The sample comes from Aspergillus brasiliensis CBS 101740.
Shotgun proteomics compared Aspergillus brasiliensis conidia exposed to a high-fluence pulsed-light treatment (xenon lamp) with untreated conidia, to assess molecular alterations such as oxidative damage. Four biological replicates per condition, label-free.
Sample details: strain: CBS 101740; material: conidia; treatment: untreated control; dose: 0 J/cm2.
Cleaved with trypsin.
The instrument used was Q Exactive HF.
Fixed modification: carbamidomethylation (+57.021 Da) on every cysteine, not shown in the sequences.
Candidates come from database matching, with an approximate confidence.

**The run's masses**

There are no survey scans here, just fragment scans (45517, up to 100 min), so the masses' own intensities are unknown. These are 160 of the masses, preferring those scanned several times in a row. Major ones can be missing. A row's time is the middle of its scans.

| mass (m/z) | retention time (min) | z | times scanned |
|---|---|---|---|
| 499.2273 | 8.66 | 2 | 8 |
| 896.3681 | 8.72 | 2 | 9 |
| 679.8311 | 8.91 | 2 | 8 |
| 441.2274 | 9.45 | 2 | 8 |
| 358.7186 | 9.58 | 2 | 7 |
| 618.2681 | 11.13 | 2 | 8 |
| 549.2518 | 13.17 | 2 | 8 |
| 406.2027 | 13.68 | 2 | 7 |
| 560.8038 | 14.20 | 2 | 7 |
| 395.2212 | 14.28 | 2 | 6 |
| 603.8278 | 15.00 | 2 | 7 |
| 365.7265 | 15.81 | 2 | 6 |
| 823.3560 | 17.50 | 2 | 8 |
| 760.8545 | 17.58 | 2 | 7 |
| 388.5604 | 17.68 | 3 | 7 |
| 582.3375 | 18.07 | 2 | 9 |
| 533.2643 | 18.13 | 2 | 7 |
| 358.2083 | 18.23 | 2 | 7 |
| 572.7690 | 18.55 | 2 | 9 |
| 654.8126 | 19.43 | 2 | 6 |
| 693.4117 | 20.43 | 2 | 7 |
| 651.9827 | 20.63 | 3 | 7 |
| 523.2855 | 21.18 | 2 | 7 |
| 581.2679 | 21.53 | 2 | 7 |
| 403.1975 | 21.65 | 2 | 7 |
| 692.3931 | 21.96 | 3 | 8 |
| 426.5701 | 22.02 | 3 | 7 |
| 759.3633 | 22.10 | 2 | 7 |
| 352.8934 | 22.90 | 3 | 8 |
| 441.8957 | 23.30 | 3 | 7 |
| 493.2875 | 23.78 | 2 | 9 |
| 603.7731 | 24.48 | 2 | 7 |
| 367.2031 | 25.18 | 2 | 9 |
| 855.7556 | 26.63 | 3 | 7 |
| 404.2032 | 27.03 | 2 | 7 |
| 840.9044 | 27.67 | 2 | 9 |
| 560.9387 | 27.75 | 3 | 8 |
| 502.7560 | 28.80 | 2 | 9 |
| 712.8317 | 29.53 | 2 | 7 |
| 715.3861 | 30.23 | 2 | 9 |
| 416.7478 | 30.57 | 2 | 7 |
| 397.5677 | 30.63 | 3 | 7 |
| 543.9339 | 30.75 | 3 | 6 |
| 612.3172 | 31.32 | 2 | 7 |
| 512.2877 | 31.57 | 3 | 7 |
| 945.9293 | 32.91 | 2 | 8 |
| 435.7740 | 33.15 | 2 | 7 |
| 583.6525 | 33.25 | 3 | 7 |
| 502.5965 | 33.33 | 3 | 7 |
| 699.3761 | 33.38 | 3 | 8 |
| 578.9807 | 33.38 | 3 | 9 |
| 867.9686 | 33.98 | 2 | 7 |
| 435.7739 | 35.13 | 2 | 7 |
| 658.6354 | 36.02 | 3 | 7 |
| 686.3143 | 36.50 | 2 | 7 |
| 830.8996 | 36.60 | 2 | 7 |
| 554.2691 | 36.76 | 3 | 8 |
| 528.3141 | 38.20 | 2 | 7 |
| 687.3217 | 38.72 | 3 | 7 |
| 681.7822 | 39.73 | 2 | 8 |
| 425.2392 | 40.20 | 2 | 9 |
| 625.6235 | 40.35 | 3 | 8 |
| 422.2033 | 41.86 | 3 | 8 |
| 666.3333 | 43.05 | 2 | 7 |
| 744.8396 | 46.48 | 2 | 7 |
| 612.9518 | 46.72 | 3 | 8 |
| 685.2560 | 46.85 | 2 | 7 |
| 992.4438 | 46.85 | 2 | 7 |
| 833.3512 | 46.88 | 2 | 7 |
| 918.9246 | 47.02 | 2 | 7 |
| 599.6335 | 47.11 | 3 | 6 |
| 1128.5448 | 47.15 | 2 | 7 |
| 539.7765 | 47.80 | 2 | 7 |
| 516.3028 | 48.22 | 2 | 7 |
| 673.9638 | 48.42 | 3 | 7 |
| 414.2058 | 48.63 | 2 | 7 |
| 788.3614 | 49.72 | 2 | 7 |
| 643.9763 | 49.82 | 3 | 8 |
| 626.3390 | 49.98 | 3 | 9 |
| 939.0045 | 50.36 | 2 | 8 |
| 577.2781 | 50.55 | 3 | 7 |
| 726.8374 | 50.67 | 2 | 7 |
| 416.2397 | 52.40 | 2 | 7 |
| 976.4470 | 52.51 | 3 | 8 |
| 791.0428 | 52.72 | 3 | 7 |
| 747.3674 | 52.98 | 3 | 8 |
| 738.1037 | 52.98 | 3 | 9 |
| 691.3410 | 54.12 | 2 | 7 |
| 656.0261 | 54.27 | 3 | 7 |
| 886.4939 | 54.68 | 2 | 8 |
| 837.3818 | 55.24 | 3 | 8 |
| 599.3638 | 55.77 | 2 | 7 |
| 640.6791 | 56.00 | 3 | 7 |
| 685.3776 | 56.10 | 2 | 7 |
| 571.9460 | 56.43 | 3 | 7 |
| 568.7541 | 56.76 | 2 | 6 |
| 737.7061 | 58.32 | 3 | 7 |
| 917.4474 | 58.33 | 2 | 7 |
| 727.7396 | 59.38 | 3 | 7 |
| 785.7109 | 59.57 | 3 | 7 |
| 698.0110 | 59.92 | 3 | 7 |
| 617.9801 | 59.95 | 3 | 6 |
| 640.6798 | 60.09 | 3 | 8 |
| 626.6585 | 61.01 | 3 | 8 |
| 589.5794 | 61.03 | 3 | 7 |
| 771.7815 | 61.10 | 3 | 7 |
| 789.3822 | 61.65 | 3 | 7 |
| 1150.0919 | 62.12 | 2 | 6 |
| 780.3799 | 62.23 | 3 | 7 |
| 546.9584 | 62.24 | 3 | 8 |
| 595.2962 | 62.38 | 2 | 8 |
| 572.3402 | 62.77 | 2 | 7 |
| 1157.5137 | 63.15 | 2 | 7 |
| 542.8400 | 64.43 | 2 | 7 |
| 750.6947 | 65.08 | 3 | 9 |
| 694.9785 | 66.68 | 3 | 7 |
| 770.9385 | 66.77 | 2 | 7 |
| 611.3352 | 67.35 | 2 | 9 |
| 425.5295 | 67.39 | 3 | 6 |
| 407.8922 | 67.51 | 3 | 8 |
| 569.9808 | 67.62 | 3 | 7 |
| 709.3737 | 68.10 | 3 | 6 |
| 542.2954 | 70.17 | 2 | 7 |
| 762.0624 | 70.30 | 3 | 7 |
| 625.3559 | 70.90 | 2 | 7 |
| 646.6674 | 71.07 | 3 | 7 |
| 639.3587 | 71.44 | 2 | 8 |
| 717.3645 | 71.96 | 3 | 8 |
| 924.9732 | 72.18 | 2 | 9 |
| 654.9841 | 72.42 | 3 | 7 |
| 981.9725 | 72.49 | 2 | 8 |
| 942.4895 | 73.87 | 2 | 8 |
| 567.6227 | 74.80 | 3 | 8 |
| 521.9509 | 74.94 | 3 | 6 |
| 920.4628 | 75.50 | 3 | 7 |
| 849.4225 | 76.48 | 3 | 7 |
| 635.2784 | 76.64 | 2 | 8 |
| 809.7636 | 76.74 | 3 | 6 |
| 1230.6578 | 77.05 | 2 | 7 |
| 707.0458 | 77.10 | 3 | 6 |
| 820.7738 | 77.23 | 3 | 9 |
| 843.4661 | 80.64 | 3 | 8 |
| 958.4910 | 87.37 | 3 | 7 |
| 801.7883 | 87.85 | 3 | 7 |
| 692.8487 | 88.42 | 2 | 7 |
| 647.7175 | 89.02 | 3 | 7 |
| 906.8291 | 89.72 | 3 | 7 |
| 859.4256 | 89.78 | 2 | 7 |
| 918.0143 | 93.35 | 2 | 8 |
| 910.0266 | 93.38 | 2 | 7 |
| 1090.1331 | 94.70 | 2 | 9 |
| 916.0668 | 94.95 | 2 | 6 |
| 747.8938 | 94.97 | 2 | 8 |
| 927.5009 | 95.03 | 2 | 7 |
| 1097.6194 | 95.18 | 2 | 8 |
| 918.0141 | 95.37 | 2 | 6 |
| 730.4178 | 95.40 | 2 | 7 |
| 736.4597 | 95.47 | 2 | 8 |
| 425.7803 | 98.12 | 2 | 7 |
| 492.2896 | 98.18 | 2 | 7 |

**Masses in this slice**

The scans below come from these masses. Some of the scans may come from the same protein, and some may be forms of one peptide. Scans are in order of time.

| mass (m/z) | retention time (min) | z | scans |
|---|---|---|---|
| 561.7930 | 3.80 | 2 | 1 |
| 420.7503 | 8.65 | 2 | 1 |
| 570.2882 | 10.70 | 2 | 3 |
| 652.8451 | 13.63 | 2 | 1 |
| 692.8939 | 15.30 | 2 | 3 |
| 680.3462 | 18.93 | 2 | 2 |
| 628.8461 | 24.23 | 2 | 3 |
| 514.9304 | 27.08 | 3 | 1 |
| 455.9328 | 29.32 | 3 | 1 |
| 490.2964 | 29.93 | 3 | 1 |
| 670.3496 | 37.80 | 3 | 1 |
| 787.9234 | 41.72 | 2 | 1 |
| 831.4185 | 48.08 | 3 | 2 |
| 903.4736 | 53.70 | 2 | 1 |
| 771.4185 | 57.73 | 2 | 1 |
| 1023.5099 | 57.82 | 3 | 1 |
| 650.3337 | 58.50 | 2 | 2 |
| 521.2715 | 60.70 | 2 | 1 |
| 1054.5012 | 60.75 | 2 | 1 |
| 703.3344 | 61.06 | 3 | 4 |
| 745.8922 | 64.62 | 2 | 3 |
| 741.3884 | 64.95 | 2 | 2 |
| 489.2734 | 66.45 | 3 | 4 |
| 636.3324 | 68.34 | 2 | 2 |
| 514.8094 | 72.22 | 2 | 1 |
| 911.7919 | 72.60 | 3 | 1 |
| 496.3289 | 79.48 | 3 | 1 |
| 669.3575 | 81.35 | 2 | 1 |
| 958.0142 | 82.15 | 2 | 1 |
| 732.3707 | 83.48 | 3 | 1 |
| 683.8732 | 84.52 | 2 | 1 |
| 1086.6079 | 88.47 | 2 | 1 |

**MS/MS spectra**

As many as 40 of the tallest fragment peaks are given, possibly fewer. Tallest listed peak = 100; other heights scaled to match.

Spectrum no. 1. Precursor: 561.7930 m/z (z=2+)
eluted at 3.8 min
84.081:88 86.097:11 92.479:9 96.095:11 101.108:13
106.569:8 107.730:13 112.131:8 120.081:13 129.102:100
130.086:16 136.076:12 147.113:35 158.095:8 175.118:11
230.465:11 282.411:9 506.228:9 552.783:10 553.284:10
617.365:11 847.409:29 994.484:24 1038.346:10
Match: KFDDKDVQK
Chance of being right: 99%
Fragment ions: 129.102 -> y1-H2O, 84.081 -> Imm-K-NH3, 147.113 -> y1, 847.409 -> y7, 994.484 -> y8, 130.086 -> y1-NH3, 101.108 -> a1, 120.081 -> Imm-F, 617.365 -> y5, 553.284 -> parent-NH3 2+, 552.783 -> parent-H2O 2+, 506.228 -> b4

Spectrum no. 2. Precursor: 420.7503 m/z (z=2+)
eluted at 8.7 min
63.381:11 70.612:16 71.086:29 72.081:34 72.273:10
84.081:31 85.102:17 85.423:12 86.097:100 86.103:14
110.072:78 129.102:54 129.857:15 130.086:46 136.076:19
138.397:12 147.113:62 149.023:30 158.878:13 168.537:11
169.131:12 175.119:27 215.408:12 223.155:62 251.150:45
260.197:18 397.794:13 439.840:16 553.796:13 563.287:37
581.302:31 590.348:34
Match: HLSGSVIK
Chance of being right: 50%
Fragment ions: 86.097 -> Imm-L/I, 110.072 -> Imm-H, 147.113 -> y1, 223.155 -> a2, 129.102 -> y1-H2O, 130.086 -> y1-NH3, 251.150 -> b2, 563.287 -> b6-H2O, 72.081 -> Imm-V, 590.348 -> y6, 84.081 -> Imm-K-NH3, 581.302 -> b6, 260.197 -> y2

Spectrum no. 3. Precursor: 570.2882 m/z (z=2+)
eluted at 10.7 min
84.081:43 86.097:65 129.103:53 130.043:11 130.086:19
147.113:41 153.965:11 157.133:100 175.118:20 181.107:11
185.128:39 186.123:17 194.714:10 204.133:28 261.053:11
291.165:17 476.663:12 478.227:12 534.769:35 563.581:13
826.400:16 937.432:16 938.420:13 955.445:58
Match: ALEDRYTSGK
Chance of being right: 99%
Fragment ions: 157.133 -> a2, 86.097 -> Imm-L/I, 955.445 -> y8, 129.103 -> y1-H2O, 84.081 -> Imm-K-NH3, 147.113 -> y1, 185.128 -> b2, 534.769 -> y9 2+, 204.133 -> y2, 130.086 -> y1-NH3, 291.165 -> y3, 186.123 -> y2-H2O, 937.432 -> y8-H2O, 826.400 -> y7, 938.420 -> y8-NH3, 478.227 -> y8 2+

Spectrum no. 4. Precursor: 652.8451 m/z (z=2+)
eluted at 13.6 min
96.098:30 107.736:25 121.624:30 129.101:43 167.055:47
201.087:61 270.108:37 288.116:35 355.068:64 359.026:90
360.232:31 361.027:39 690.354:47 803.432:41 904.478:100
Match: AESITITNDKGR
Chance of being right: 99%
Fragment ions: 904.478 -> y8, 201.087 -> b2, 690.354 -> y6, 803.432 -> y7, 270.108 -> b3-H2O, 288.116 -> b3, 360.232 -> y3

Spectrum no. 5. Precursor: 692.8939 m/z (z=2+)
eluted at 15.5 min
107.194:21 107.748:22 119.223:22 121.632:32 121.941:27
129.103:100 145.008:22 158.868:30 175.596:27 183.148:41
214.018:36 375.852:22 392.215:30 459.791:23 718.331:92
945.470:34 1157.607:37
Match: KVVIVQPNDTGSK
Chance of being right: 90%
Fragment ions: 129.103 -> y1-H2O, 718.331 -> y7, 1157.607 -> y11, 945.470 -> y9, 392.215 -> y4

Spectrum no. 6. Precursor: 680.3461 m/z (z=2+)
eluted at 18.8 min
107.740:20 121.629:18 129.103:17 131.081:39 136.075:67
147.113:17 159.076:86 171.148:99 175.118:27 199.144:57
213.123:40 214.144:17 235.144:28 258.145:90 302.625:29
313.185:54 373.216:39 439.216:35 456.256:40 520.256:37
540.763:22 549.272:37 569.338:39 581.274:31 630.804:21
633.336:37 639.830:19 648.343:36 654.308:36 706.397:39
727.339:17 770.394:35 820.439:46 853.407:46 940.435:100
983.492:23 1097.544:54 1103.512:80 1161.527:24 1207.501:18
Match: VVNYNHLM[Oxidation]PTR
Chance of being right: 99%
Fragment ions: 171.148 -> a2, 136.075 -> Imm-Y, 199.144 -> b2, 313.185 -> b3, 1097.544 -> y9-CH4SO, 820.439 -> y7-CH4SO, 456.256 -> y4-CH4SO, 569.338 -> y5-CH4SO, 373.216 -> y3, 706.397 -> y6-CH4SO, 520.256 -> y4, 549.272 -> y9-CH4SO 2+, 633.336 -> y5, 648.343 -> parent-CH4SO 2+, 770.394 -> y6, 581.274 -> y9 2+, 175.118 -> y1, 1161.527 -> y9, 630.804 -> y10 2+, 727.339 -> b6

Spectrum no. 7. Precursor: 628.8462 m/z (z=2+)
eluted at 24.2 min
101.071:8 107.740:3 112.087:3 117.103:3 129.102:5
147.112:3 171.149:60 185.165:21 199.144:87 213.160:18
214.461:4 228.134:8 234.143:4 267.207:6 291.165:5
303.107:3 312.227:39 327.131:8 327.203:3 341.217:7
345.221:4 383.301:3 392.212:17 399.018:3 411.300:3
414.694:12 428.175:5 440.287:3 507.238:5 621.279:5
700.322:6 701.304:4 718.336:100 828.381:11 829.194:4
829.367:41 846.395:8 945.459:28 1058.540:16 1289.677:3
Compared with scan 5, the neutral mass is about 128.10 Da lighter. The peaks in common include scan 5's y4, y7 and y9.
Match: VVIVQPNDTGSK
Chance of being right: 99%
Fragment ions: 718.336 -> y7, 199.144 -> b2, 171.149 -> a2, 829.367 -> y8-NH3, 312.227 -> b3, 945.459 -> y9, 185.165 -> int(VI-CO), 213.160 -> int(VI), 392.212 -> y4, 1058.540 -> y10, 414.694 -> y8-H2O 2+, 828.381 -> y8-H2O, 846.395 -> y8, 228.134 -> int(VQ), 327.131 -> int(PND), 101.071 -> Imm-Q, 341.217 -> int(IVQ), 700.322 -> y7-H2O, 291.165 -> y3, 621.279 -> y6, 129.102 -> y1-H2O, 428.175 -> int(PNDT), 507.238 -> y5, 701.304 -> y7-NH3, 234.143 -> y2, 383.301 -> a4, 147.112 -> y1, 440.287 -> int(VIVQ), 411.300 -> b4

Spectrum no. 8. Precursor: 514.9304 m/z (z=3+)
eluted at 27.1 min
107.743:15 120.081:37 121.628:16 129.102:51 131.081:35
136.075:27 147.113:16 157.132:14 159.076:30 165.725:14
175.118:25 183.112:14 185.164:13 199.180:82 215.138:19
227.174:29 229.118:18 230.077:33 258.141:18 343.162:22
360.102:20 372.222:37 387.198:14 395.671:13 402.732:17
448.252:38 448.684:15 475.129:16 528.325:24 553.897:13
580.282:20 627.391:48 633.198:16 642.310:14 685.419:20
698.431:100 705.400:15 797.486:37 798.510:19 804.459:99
Match: TGDDEDLVAVQRPK
Chance of being right: 99%
Fragment ions: 698.431 -> y6, 129.102 -> y1-H2O, 627.391 -> y5, 797.486 -> y7, 131.081 -> a2, 159.076 -> b2, 528.325 -> y4, 360.102 -> int(DDE), 147.113 -> y1, 633.198 -> b6, 475.129 -> int(DDED)
Probable second peptide in the scan: NDIVITPQK, 2+, precursor 514.29. Ions: 230.077 -> b2, 343.162 -> b3, 372.222 -> y3, 685.419 -> y6, 798.510 -> y7

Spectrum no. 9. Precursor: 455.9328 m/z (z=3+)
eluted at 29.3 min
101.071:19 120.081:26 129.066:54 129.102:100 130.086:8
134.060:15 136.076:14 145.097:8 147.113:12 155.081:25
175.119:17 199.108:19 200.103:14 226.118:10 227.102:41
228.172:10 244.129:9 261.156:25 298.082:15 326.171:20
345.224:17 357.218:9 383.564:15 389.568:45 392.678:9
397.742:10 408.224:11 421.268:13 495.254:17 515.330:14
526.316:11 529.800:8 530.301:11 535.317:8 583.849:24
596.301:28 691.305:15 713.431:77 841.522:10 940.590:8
Match: GAAPEVKPTGIIGR
Chance of being right: 99%
Fragment ions: 713.431 -> y7, 129.066 -> b2, 389.568 -> y11 3+, 583.849 -> y11 2+, 326.171 -> int(PEV), 101.071 -> a2, 345.224 -> y3, 175.119 -> y1, 515.330 -> y5, 200.103 -> b3, 421.268 -> y8 2+, 526.316 -> y10-H2O 2+, 841.522 -> y8, 357.218 -> y7 2+, 940.590 -> y9, 535.317 -> y10 2+

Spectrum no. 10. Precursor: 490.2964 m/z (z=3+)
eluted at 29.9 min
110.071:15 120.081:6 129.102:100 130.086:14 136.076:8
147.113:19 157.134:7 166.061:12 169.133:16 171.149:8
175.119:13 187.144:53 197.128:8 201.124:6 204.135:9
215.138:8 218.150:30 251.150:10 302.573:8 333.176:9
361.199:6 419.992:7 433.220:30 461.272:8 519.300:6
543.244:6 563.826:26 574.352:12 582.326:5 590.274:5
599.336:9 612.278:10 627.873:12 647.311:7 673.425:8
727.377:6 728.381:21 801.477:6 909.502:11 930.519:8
Match: TLKPVEQVLKDAK
Chance of being right: 99%
Fragment ions: 129.102 -> y1-H2O, 187.144 -> a2, 218.150 -> y2, 563.826 -> y10 2+, 147.113 -> y1, 130.086 -> y1-NH3, 627.873 -> y11 2+, 574.352 -> y5, 333.176 -> y3, 197.128 -> b2-H2O, 215.138 -> b2, 461.272 -> y4, 673.425 -> y6, 930.519 -> y8, 801.477 -> y7, 201.124 -> y2-NH3

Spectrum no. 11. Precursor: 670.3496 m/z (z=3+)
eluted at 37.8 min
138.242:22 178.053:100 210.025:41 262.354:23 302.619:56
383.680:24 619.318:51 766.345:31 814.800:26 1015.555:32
Match: ARYEVM[Oxidation]QVNSQLNALQK via the M+1 peak
Chance of being right: 60%
Fragment ions: 619.318 -> b5, 1015.555 -> y9, 766.345 -> b6, 383.680 -> b6 2+

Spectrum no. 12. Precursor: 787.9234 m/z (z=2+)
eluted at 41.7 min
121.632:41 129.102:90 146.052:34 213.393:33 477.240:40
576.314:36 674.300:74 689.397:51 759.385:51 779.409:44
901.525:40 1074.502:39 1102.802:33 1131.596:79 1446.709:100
Match: KSEVDDIVLVGGSTR
Chance of being right: 90%
Fragment ions: 1131.596 -> y11, 674.300 -> b6, 689.397 -> y7, 779.409 -> parent-NH3 2+, 477.240 -> y5, 576.314 -> y6

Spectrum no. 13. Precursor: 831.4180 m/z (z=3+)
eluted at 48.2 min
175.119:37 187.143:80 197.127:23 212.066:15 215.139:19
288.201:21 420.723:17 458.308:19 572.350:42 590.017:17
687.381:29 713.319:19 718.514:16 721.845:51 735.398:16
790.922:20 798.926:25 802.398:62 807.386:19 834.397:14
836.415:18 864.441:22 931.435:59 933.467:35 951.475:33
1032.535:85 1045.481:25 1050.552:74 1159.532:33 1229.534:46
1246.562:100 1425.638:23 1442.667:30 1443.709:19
Match: TIGNIVHESVPVSNNEDDNAVIR
Chance of being right: 99%
Fragment ions: 1246.562 -> y11, 1032.535 -> b10-H2O, 187.143 -> a2, 1050.552 -> b10, 802.398 -> y7, 931.435 -> y8, 721.845 -> y13 2+, 1229.534 -> y11-NH3, 572.350 -> y5, 175.119 -> y1, 933.467 -> b9-H2O, 1159.532 -> y10, 951.475 -> b9, 1442.667 -> y13, 687.381 -> y6, 1045.481 -> y9, 1425.638 -> y13-NH3, 197.127 -> b2-H2O, 864.441 -> b8, 288.201 -> y2, 458.308 -> y4, 215.139 -> b2

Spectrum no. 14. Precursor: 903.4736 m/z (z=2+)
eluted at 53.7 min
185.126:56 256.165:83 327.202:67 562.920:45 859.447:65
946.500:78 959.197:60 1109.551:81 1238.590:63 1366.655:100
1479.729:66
Match: AIAALQEYSANEATVVR
Chance of being right: 99%
Fragment ions: 1366.655 -> y12, 256.165 -> b3, 1109.551 -> y10, 946.500 -> y9, 327.202 -> b4, 1479.729 -> y13, 859.447 -> y8, 1238.590 -> y11, 185.126 -> b2

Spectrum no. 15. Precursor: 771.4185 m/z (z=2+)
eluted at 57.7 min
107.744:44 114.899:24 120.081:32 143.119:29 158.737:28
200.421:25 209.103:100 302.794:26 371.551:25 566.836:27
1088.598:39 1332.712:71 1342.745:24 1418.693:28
Match: AHPFPYAIVAGIER via the M+1 peak
Chance of being right: 60%
Fragment ions: 209.103 -> b2, 1332.712 -> y12, 1088.598 -> y10, 120.081 -> Imm-F

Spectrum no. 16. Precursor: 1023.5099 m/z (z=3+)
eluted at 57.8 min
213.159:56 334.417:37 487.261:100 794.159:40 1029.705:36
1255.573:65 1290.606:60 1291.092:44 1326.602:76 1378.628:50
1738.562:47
Match: VLVSPASGHQLNQHYLDTM[Oxidation]FPLDPTNR via the M+2 peak
Chance of being right: 40%
Other contenders: VLVSPASGHQLN[Deamidated]QHYLDTM[Oxidation]FPLDPTNR via the M+1 peak, probability 10%
Fragment ions (first sequence): 487.261 -> y4, 1290.606 -> b23 2+, 213.159 -> b2

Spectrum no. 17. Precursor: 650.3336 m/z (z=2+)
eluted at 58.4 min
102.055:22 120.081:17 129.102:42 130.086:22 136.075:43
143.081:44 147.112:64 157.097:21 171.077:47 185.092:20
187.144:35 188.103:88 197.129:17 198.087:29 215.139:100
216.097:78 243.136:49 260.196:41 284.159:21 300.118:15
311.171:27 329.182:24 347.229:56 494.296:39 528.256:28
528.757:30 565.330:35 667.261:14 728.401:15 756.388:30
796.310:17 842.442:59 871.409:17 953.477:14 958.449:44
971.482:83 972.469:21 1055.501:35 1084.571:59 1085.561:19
Match: NTLENYAFSLK
Chance of being right: 99%
Fragment ions: 215.139 -> int(TL), 188.103 -> a2, 971.482 -> y8, 216.097 -> b2, 147.112 -> y1, 842.442 -> y7, 1084.571 -> y9, 347.229 -> y3, 243.136 -> int(LE), 136.075 -> Imm-Y, 129.102 -> y1-H2O, 260.196 -> y2, 494.296 -> y4, 565.330 -> y5, 187.144 -> int(TL-CO), 198.087 -> b2-H2O, 311.171 -> b3-H2O, 329.182 -> b3, 102.055 -> Imm-E, 130.086 -> y1-NH3, 197.129 -> int(TL-H2O), 120.081 -> Imm-F, 728.401 -> y6, 953.477 -> y8-H2O

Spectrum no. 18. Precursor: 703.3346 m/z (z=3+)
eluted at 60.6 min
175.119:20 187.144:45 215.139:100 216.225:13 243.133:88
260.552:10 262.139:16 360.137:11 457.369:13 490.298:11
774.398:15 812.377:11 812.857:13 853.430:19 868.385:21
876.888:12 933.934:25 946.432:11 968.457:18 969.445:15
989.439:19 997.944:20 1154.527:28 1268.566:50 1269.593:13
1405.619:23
Match: IEIEAFHNGEDFSETLTR
Chance of being right: 99%
Fragment ions: 215.139 -> a2, 243.133 -> b2, 1268.566 -> y11, 1154.527 -> y10, 1405.619 -> y12, 868.385 -> y15-NH3 2+, 997.944 -> y17 2+, 175.119 -> y1, 989.439 -> y17-NH3 2+, 853.430 -> y7, 968.457 -> y8, 876.888 -> y15 2+, 812.377 -> y14 2+, 490.298 -> y4

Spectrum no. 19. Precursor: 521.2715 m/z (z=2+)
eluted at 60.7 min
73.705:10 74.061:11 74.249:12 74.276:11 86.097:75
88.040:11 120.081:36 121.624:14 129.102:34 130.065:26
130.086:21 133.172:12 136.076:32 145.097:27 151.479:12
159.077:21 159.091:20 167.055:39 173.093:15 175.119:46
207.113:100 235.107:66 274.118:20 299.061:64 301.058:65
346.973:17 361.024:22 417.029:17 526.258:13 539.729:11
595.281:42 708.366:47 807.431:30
Match: SFVLSFADR
Chance of being right: 99%
Fragment ions: 207.113 -> a2, 86.097 -> Imm-L/I, 235.107 -> b2, 708.366 -> y6, 175.119 -> y1, 595.281 -> y5, 120.081 -> Imm-F, 807.431 -> y7, 88.040 -> Imm-D

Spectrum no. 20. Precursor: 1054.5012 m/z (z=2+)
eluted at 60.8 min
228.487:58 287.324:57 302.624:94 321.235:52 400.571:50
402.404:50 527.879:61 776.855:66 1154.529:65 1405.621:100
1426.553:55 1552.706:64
Match: IEIEAFHNGEDFSETLTR
Chance of being right: 60%
Fragment ions: 1405.621 -> y12, 776.855 -> y13 2+, 1154.529 -> y10, 1552.706 -> y13

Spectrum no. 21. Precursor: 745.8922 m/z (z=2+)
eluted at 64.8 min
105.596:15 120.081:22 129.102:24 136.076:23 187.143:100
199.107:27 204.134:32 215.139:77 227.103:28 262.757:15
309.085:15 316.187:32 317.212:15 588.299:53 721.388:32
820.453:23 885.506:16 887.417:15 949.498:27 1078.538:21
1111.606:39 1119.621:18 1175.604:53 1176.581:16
Match: TLTPEEVSAM[Oxidation]VLGK
Chance of being right: 99%
Fragment ions: 187.143 -> a2, 215.139 -> b2, 588.299 -> y11 2+, 1175.604 -> y11, 721.388 -> y7, 204.134 -> y2, 316.187 -> b3, 227.103 -> int(PE), 199.107 -> int(TP), 949.498 -> y9, 129.102 -> y1-H2O, 820.453 -> y8, 1078.538 -> y10, 885.506 -> y9-CH4SO

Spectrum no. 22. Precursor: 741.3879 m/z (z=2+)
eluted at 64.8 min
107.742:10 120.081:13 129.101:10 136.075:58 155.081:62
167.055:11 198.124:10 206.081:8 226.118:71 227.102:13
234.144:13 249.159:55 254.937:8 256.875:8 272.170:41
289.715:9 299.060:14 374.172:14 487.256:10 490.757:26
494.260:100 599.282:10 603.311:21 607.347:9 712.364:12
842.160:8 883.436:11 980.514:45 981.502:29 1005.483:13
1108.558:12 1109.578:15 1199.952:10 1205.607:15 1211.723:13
Match: YIPGAPEFIPYSK
Chance of being right: 99%
Fragment ions: 494.260 -> y4, 226.118 -> int(PGA), 155.081 -> int(PG), 136.075 -> Imm-Y, 249.159 -> a2, 980.514 -> y8, 490.757 -> y8 2+, 603.311 -> y11 2+, 1205.607 -> y11, 374.172 -> int(PEF), 120.081 -> Imm-F, 227.102 -> int(PE), 234.144 -> y2, 1108.558 -> y10, 487.256 -> int(PEFI), 129.101 -> y1-H2O, 599.282 -> int(PGAPEF), 607.347 -> y5

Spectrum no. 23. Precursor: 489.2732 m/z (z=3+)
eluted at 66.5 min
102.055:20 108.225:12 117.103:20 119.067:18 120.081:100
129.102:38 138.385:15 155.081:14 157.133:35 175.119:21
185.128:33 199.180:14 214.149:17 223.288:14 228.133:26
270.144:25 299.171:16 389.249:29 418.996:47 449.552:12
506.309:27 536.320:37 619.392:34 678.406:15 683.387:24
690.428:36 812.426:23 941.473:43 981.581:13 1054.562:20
Match: VQALLEEFFGGKK
Chance of being right: 99%
Fragment ions: 120.081 -> Imm-F, 941.473 -> y8, 129.102 -> y1-H2O, 536.320 -> y5, 389.249 -> y4, 228.133 -> b2, 683.387 -> y6, 812.426 -> y7, 1054.562 -> y9, 102.055 -> Imm-E, 299.171 -> b3

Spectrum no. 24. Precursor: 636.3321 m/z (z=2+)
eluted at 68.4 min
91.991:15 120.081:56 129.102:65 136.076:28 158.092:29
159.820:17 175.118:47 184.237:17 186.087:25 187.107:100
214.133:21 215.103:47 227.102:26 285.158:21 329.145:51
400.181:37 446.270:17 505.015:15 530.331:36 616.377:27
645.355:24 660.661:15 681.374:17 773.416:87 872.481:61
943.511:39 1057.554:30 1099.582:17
Match: DVNAVQDLLER
Chance of being right: 99%
Fragment ions: 187.107 -> a2, 773.416 -> y6, 872.481 -> y7, 329.145 -> b3, 215.103 -> b2, 175.118 -> y1, 943.511 -> y8, 400.181 -> b4, 530.331 -> y4, 1057.554 -> y9, 158.092 -> y1-NH3, 186.087 -> int(NA), 645.355 -> y5

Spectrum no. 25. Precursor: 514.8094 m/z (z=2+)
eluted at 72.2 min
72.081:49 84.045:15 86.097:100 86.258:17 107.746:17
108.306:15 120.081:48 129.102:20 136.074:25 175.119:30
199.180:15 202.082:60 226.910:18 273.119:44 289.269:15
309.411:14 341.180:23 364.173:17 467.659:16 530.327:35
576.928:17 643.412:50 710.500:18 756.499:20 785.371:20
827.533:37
Match: SNALLELLR
Chance of being right: 99%
Fragment ions: 86.097 -> Imm-L/I, 202.082 -> b2, 643.412 -> y5, 273.119 -> b3, 827.533 -> y7, 530.327 -> y4, 175.119 -> y1, 756.499 -> y6, 84.045 -> Imm-E-H2O

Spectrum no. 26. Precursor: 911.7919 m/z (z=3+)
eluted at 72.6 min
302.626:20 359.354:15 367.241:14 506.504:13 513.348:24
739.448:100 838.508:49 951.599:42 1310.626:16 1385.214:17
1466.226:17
Match: TLCCVLENYQTDDGIIVPEPLRK
Chance of being right: 60%
Fragment ions: 739.448 -> y6, 838.508 -> y7, 951.599 -> y8, 513.348 -> y4

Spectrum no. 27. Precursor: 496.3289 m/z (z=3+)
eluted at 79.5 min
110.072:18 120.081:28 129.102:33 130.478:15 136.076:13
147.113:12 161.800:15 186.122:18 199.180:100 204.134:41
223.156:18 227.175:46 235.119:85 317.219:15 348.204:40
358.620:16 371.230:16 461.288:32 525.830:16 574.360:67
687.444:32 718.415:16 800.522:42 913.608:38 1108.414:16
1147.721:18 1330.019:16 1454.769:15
Match: LLIPHILIGSIIGK
Chance of being right: 99%
Fragment ions: 199.180 -> a2, 235.119 -> int(PH), 574.360 -> b5, 227.175 -> b2, 800.522 -> y8, 204.134 -> y2, 348.204 -> int(IPH), 913.608 -> b8, 129.102 -> y1-H2O, 461.288 -> int(LIPH), 687.444 -> b6, 1147.721 -> y11, 110.072 -> Imm-H, 186.122 -> y2-H2O, 371.230 -> int(LIGS), 525.830 -> y10 2+, 317.219 -> y3, 147.113 -> y1

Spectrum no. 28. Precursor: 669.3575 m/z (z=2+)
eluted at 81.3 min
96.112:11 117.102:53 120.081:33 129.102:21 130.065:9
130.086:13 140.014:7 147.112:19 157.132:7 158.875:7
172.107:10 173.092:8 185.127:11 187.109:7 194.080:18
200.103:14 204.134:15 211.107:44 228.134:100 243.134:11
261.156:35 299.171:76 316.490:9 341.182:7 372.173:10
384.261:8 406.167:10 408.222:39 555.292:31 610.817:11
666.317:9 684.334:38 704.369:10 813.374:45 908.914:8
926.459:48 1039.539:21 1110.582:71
Relative to scan 23, this peptide measures about 128.10 Da lighter. Recurring here: that scan's b2 and b3. Shifted by that mass: that scan's y4 to 261.156 (y3 here), y5 to 408.222 (y4 here), y6 to 555.292 (y5 here), y7 to 684.334 (y6 here), y8 to 813.374 (y7 here).
Match: VQALLEEFFGGK
Chance of being right: 99%
Fragment ions: 228.134 -> b2, 299.171 -> b3, 1110.582 -> y10, 926.459 -> y8, 813.374 -> y7, 211.107 -> b2-NH3, 408.222 -> y4, 684.334 -> y6, 261.156 -> y3, 120.081 -> Imm-F, 555.292 -> y5, 1039.539 -> y9, 129.102 -> y1-H2O, 147.112 -> y1, 204.134 -> y2, 200.103 -> int(QA), 130.086 -> y1-NH3, 185.127 -> int(AL), 243.134 -> int(LE), 610.817 -> y11-H2O 2+, 372.173 -> int(LEE), 172.107 -> int(QA-CO), 666.317 -> y6-H2O, 157.132 -> int(AL-CO), 187.109 -> y2-NH3

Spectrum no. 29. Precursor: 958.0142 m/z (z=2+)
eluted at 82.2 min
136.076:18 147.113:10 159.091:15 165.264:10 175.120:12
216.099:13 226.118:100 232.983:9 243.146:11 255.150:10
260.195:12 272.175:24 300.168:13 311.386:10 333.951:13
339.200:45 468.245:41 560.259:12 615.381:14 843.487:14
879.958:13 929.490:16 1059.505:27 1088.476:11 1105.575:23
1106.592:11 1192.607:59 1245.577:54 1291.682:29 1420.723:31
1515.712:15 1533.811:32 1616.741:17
Match: GVPQIEVSFDLDANGILK
Chance of being right: 99%
Fragment ions: 1192.607 -> y11, 339.200 -> int(PQI), 468.245 -> int(PQIE), 1533.811 -> y14, 1420.723 -> y13, 1291.682 -> y12, 1105.575 -> y10, 929.490 -> y17 2+, 843.487 -> y8, 615.381 -> y6, 879.958 -> y16 2+, 260.195 -> y2, 147.113 -> y1

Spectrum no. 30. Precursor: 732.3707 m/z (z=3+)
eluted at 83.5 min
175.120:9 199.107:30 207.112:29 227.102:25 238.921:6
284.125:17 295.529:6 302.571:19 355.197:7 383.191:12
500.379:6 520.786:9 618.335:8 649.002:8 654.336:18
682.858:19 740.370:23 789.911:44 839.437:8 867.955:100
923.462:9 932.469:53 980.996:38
Match: YAPEGVVDEVLSLYEEARR
Chance of being right: 99%
Fragment ions: 867.955 -> y15 2+, 932.469 -> y16 2+, 789.911 -> y13 2+, 980.996 -> y17 2+, 199.107 -> int(PE-CO), 207.112 -> a2, 227.102 -> int(PE), 740.370 -> y12 2+, 682.858 -> y11 2+, 654.336 -> y17 3+, 284.125 -> int(PEG), 383.191 -> int(PEGV), 175.120 -> y1, 923.462 -> y16-H2O 2+, 618.335 -> y10 2+, 839.437 -> y14 2+

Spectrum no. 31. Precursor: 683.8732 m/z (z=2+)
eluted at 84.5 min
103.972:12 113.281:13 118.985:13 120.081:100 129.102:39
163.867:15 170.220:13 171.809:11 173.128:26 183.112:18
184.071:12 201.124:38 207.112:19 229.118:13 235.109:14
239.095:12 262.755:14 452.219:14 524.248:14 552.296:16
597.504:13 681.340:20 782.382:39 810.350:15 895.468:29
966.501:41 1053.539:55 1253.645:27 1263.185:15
Match: ISLSALTEMVFR
Chance of being right: 99%
Fragment ions: 120.081 -> Imm-F, 1053.539 -> y9, 966.501 -> y8, 782.382 -> y6, 201.124 -> b2, 895.468 -> y7, 1253.645 -> y11, 173.128 -> a2, 681.340 -> y5, 183.112 -> b2-H2O, 552.296 -> y4

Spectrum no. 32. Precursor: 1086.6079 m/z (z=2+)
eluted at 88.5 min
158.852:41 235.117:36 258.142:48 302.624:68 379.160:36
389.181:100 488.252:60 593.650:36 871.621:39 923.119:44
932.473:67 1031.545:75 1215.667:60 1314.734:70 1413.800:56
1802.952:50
Match: SLGLPYQVVAIVSGALNNAASK
Chance of being right: 90%
Fragment ions: 389.181 -> int(PYQ), 1031.545 -> y11, 1314.734 -> y14, 932.473 -> y10, 488.252 -> int(PYQV), 1215.667 -> y13, 1413.800 -> y15, 258.142 -> b3

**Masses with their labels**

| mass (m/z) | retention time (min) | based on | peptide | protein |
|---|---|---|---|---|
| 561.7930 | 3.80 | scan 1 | KFDDKDVQK | Endoplasmic reticulum chaperone BIP (A0A1L9V1X6) |
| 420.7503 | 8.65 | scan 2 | HLSGSVIK (only a guess) | K Homology domain-containing protein (A0A1L9V1K4), if the peptide is right |
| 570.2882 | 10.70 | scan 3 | ALEDRYTSGK | 60S ribosomal protein L27 (A0A1L9UG51) |
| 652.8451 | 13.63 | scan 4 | AESITITNDKGR | Endoplasmic reticulum chaperone BIP (A0A1L9V1X6) |
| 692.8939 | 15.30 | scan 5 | KVVIVQPNDTGSK | 60S ribosomal protein L27 (A0A1L9UG51) |
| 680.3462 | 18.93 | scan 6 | VVNYNHLM[Oxidation]PTR | 60S ribosomal protein L27 (A0A1L9UG51) |
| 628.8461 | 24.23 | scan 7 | VVIVQPNDTGSK | 60S ribosomal protein L27 (A0A1L9UG51) |
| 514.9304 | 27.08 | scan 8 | TGDDEDLVAVQRPK | Phospholipase (A0A1L9ULB3) |
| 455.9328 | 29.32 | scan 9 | GAAPEVKPTGIIGR | Mitochondrial F1F0 ATP synthase subunit F (A0A1L9V317) |
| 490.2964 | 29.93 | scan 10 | TLKPVEQVLKDAK | Endoplasmic reticulum chaperone BIP (A0A1L9V1X6) |
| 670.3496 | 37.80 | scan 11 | ARYEVM[Oxidation]QVNSQLNALQK via the M+1 peak (uncertain) | serine--tRNA ligase (A0A1L9UAU1), if the peptide is right |
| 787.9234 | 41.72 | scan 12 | KSEVDDIVLVGGSTR | Endoplasmic reticulum chaperone BIP (A0A1L9V1X6) |
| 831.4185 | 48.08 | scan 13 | TIGNIVHESVPVSNNEDDNAVIR | serine--tRNA ligase (A0A1L9UAU1) |
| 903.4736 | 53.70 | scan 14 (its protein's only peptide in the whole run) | AIAALQEYSANEATVVR | Calcium-transporting ATPase (A0A1L9UGJ3) (rests on one peptide) |
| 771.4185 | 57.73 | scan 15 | AHPFPYAIVAGIER via the M+1 peak (uncertain) | 60S ribosomal protein L27 (A0A1L9UG51), if the peptide is right |
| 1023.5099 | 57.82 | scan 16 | VLVSPASGHQLNQHYLDTM[Oxidation]FPLDPTNR via the M+2 peak (only a guess) | DUF676 domain-containing protein (A0A1L9URE2), if the peptide is right |
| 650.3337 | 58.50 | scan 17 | NTLENYAFSLK | Endoplasmic reticulum chaperone BIP (A0A1L9V1X6) |
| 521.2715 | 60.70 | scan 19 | SFVLSFADR | PCI domain-containing protein (A0A1L9UNM1) |
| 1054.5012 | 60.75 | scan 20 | IEIEAFHNGEDFSETLTR (uncertain) | Endoplasmic reticulum chaperone BIP (A0A1L9V1X6), if the peptide is right |
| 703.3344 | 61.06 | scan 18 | IEIEAFHNGEDFSETLTR | Endoplasmic reticulum chaperone BIP (A0A1L9V1X6) |
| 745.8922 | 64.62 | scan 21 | TLTPEEVSAM[Oxidation]VLGK | Endoplasmic reticulum chaperone BIP (A0A1L9V1X6) |
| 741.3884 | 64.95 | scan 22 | YIPGAPEFIPYSK | serine--tRNA ligase (A0A1L9UAU1) |
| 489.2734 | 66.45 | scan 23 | VQALLEEFFGGKK | Endoplasmic reticulum chaperone BIP (A0A1L9V1X6) |
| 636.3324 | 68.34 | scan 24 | DVNAVQDLLER | Glycylpeptide N-tetradecanoyltransferase (A0A1L9UHW5) |
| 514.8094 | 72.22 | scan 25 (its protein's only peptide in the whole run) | SNALLELLR | Iron-sulfur cluster assembly factor IBA57 homolog, mitochondrial (A0A1L9V0Q5) (rests on one peptide) |
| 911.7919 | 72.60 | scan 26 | TLCCVLENYQTDDGIIVPEPLRK (uncertain) | serine--tRNA ligase (A0A1L9UAU1), if the peptide is right |
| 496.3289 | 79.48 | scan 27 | LLIPHILIGSIIGK | K Homology domain-containing protein (A0A1L9V1K4) |
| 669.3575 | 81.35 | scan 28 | VQALLEEFFGGK | Endoplasmic reticulum chaperone BIP (A0A1L9V1X6) |
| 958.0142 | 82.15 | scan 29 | GVPQIEVSFDLDANGILK | Endoplasmic reticulum chaperone BIP (A0A1L9V1X6) |
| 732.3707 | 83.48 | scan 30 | YAPEGVVDEVLSLYEEARR | serine--tRNA ligase (A0A1L9UAU1) |
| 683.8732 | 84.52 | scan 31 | ISLSALTEMVFR | PCI domain-containing protein (A0A1L9UNM1) |
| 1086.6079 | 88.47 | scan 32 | SLGLPYQVVAIVSGALNNAASK | serine--tRNA ligase (A0A1L9UAU1) |

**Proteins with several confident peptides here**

- Scans 1, 4, 10, 12, 17, 18, 21, 23, 28 and 29: 10 peptides of Endoplasmic reticulum chaperone BIP (ASPBRDRAFT_25437, A0A1L9V1X6). These scans cover residues 122-130, 158-171, 326-343, 357-369, 372-386, 390-402, 512-529, 540-551 and 582-592 of its 672 residues. Scan 20 may belong here too.
- Scans 3, 5, 6 and 7: 4 peptides of 60S ribosomal protein L27 (ASPBRDRAFT_31532, A0A1L9UG51). These scans cover residues 18-30, 70-80 and 113-122 of its 132 residues. Scan 15 may belong here too.
- Scans 13, 22, 30 and 32: 4 peptides of serine--tRNA ligase (ASPBRDRAFT_184768, A0A1L9UAU1). These scans cover residues 26-44, 107-129, 322-343 and 427-439 of its 474 residues. Scans 11 and 26 may belong here too.
- Scans 19 and 31: 2 peptides of PCI domain-containing protein (ASPBRDRAFT_194194, A0A1L9UNM1). These scans cover residues 63-71 and 276-287 of its 381 residues.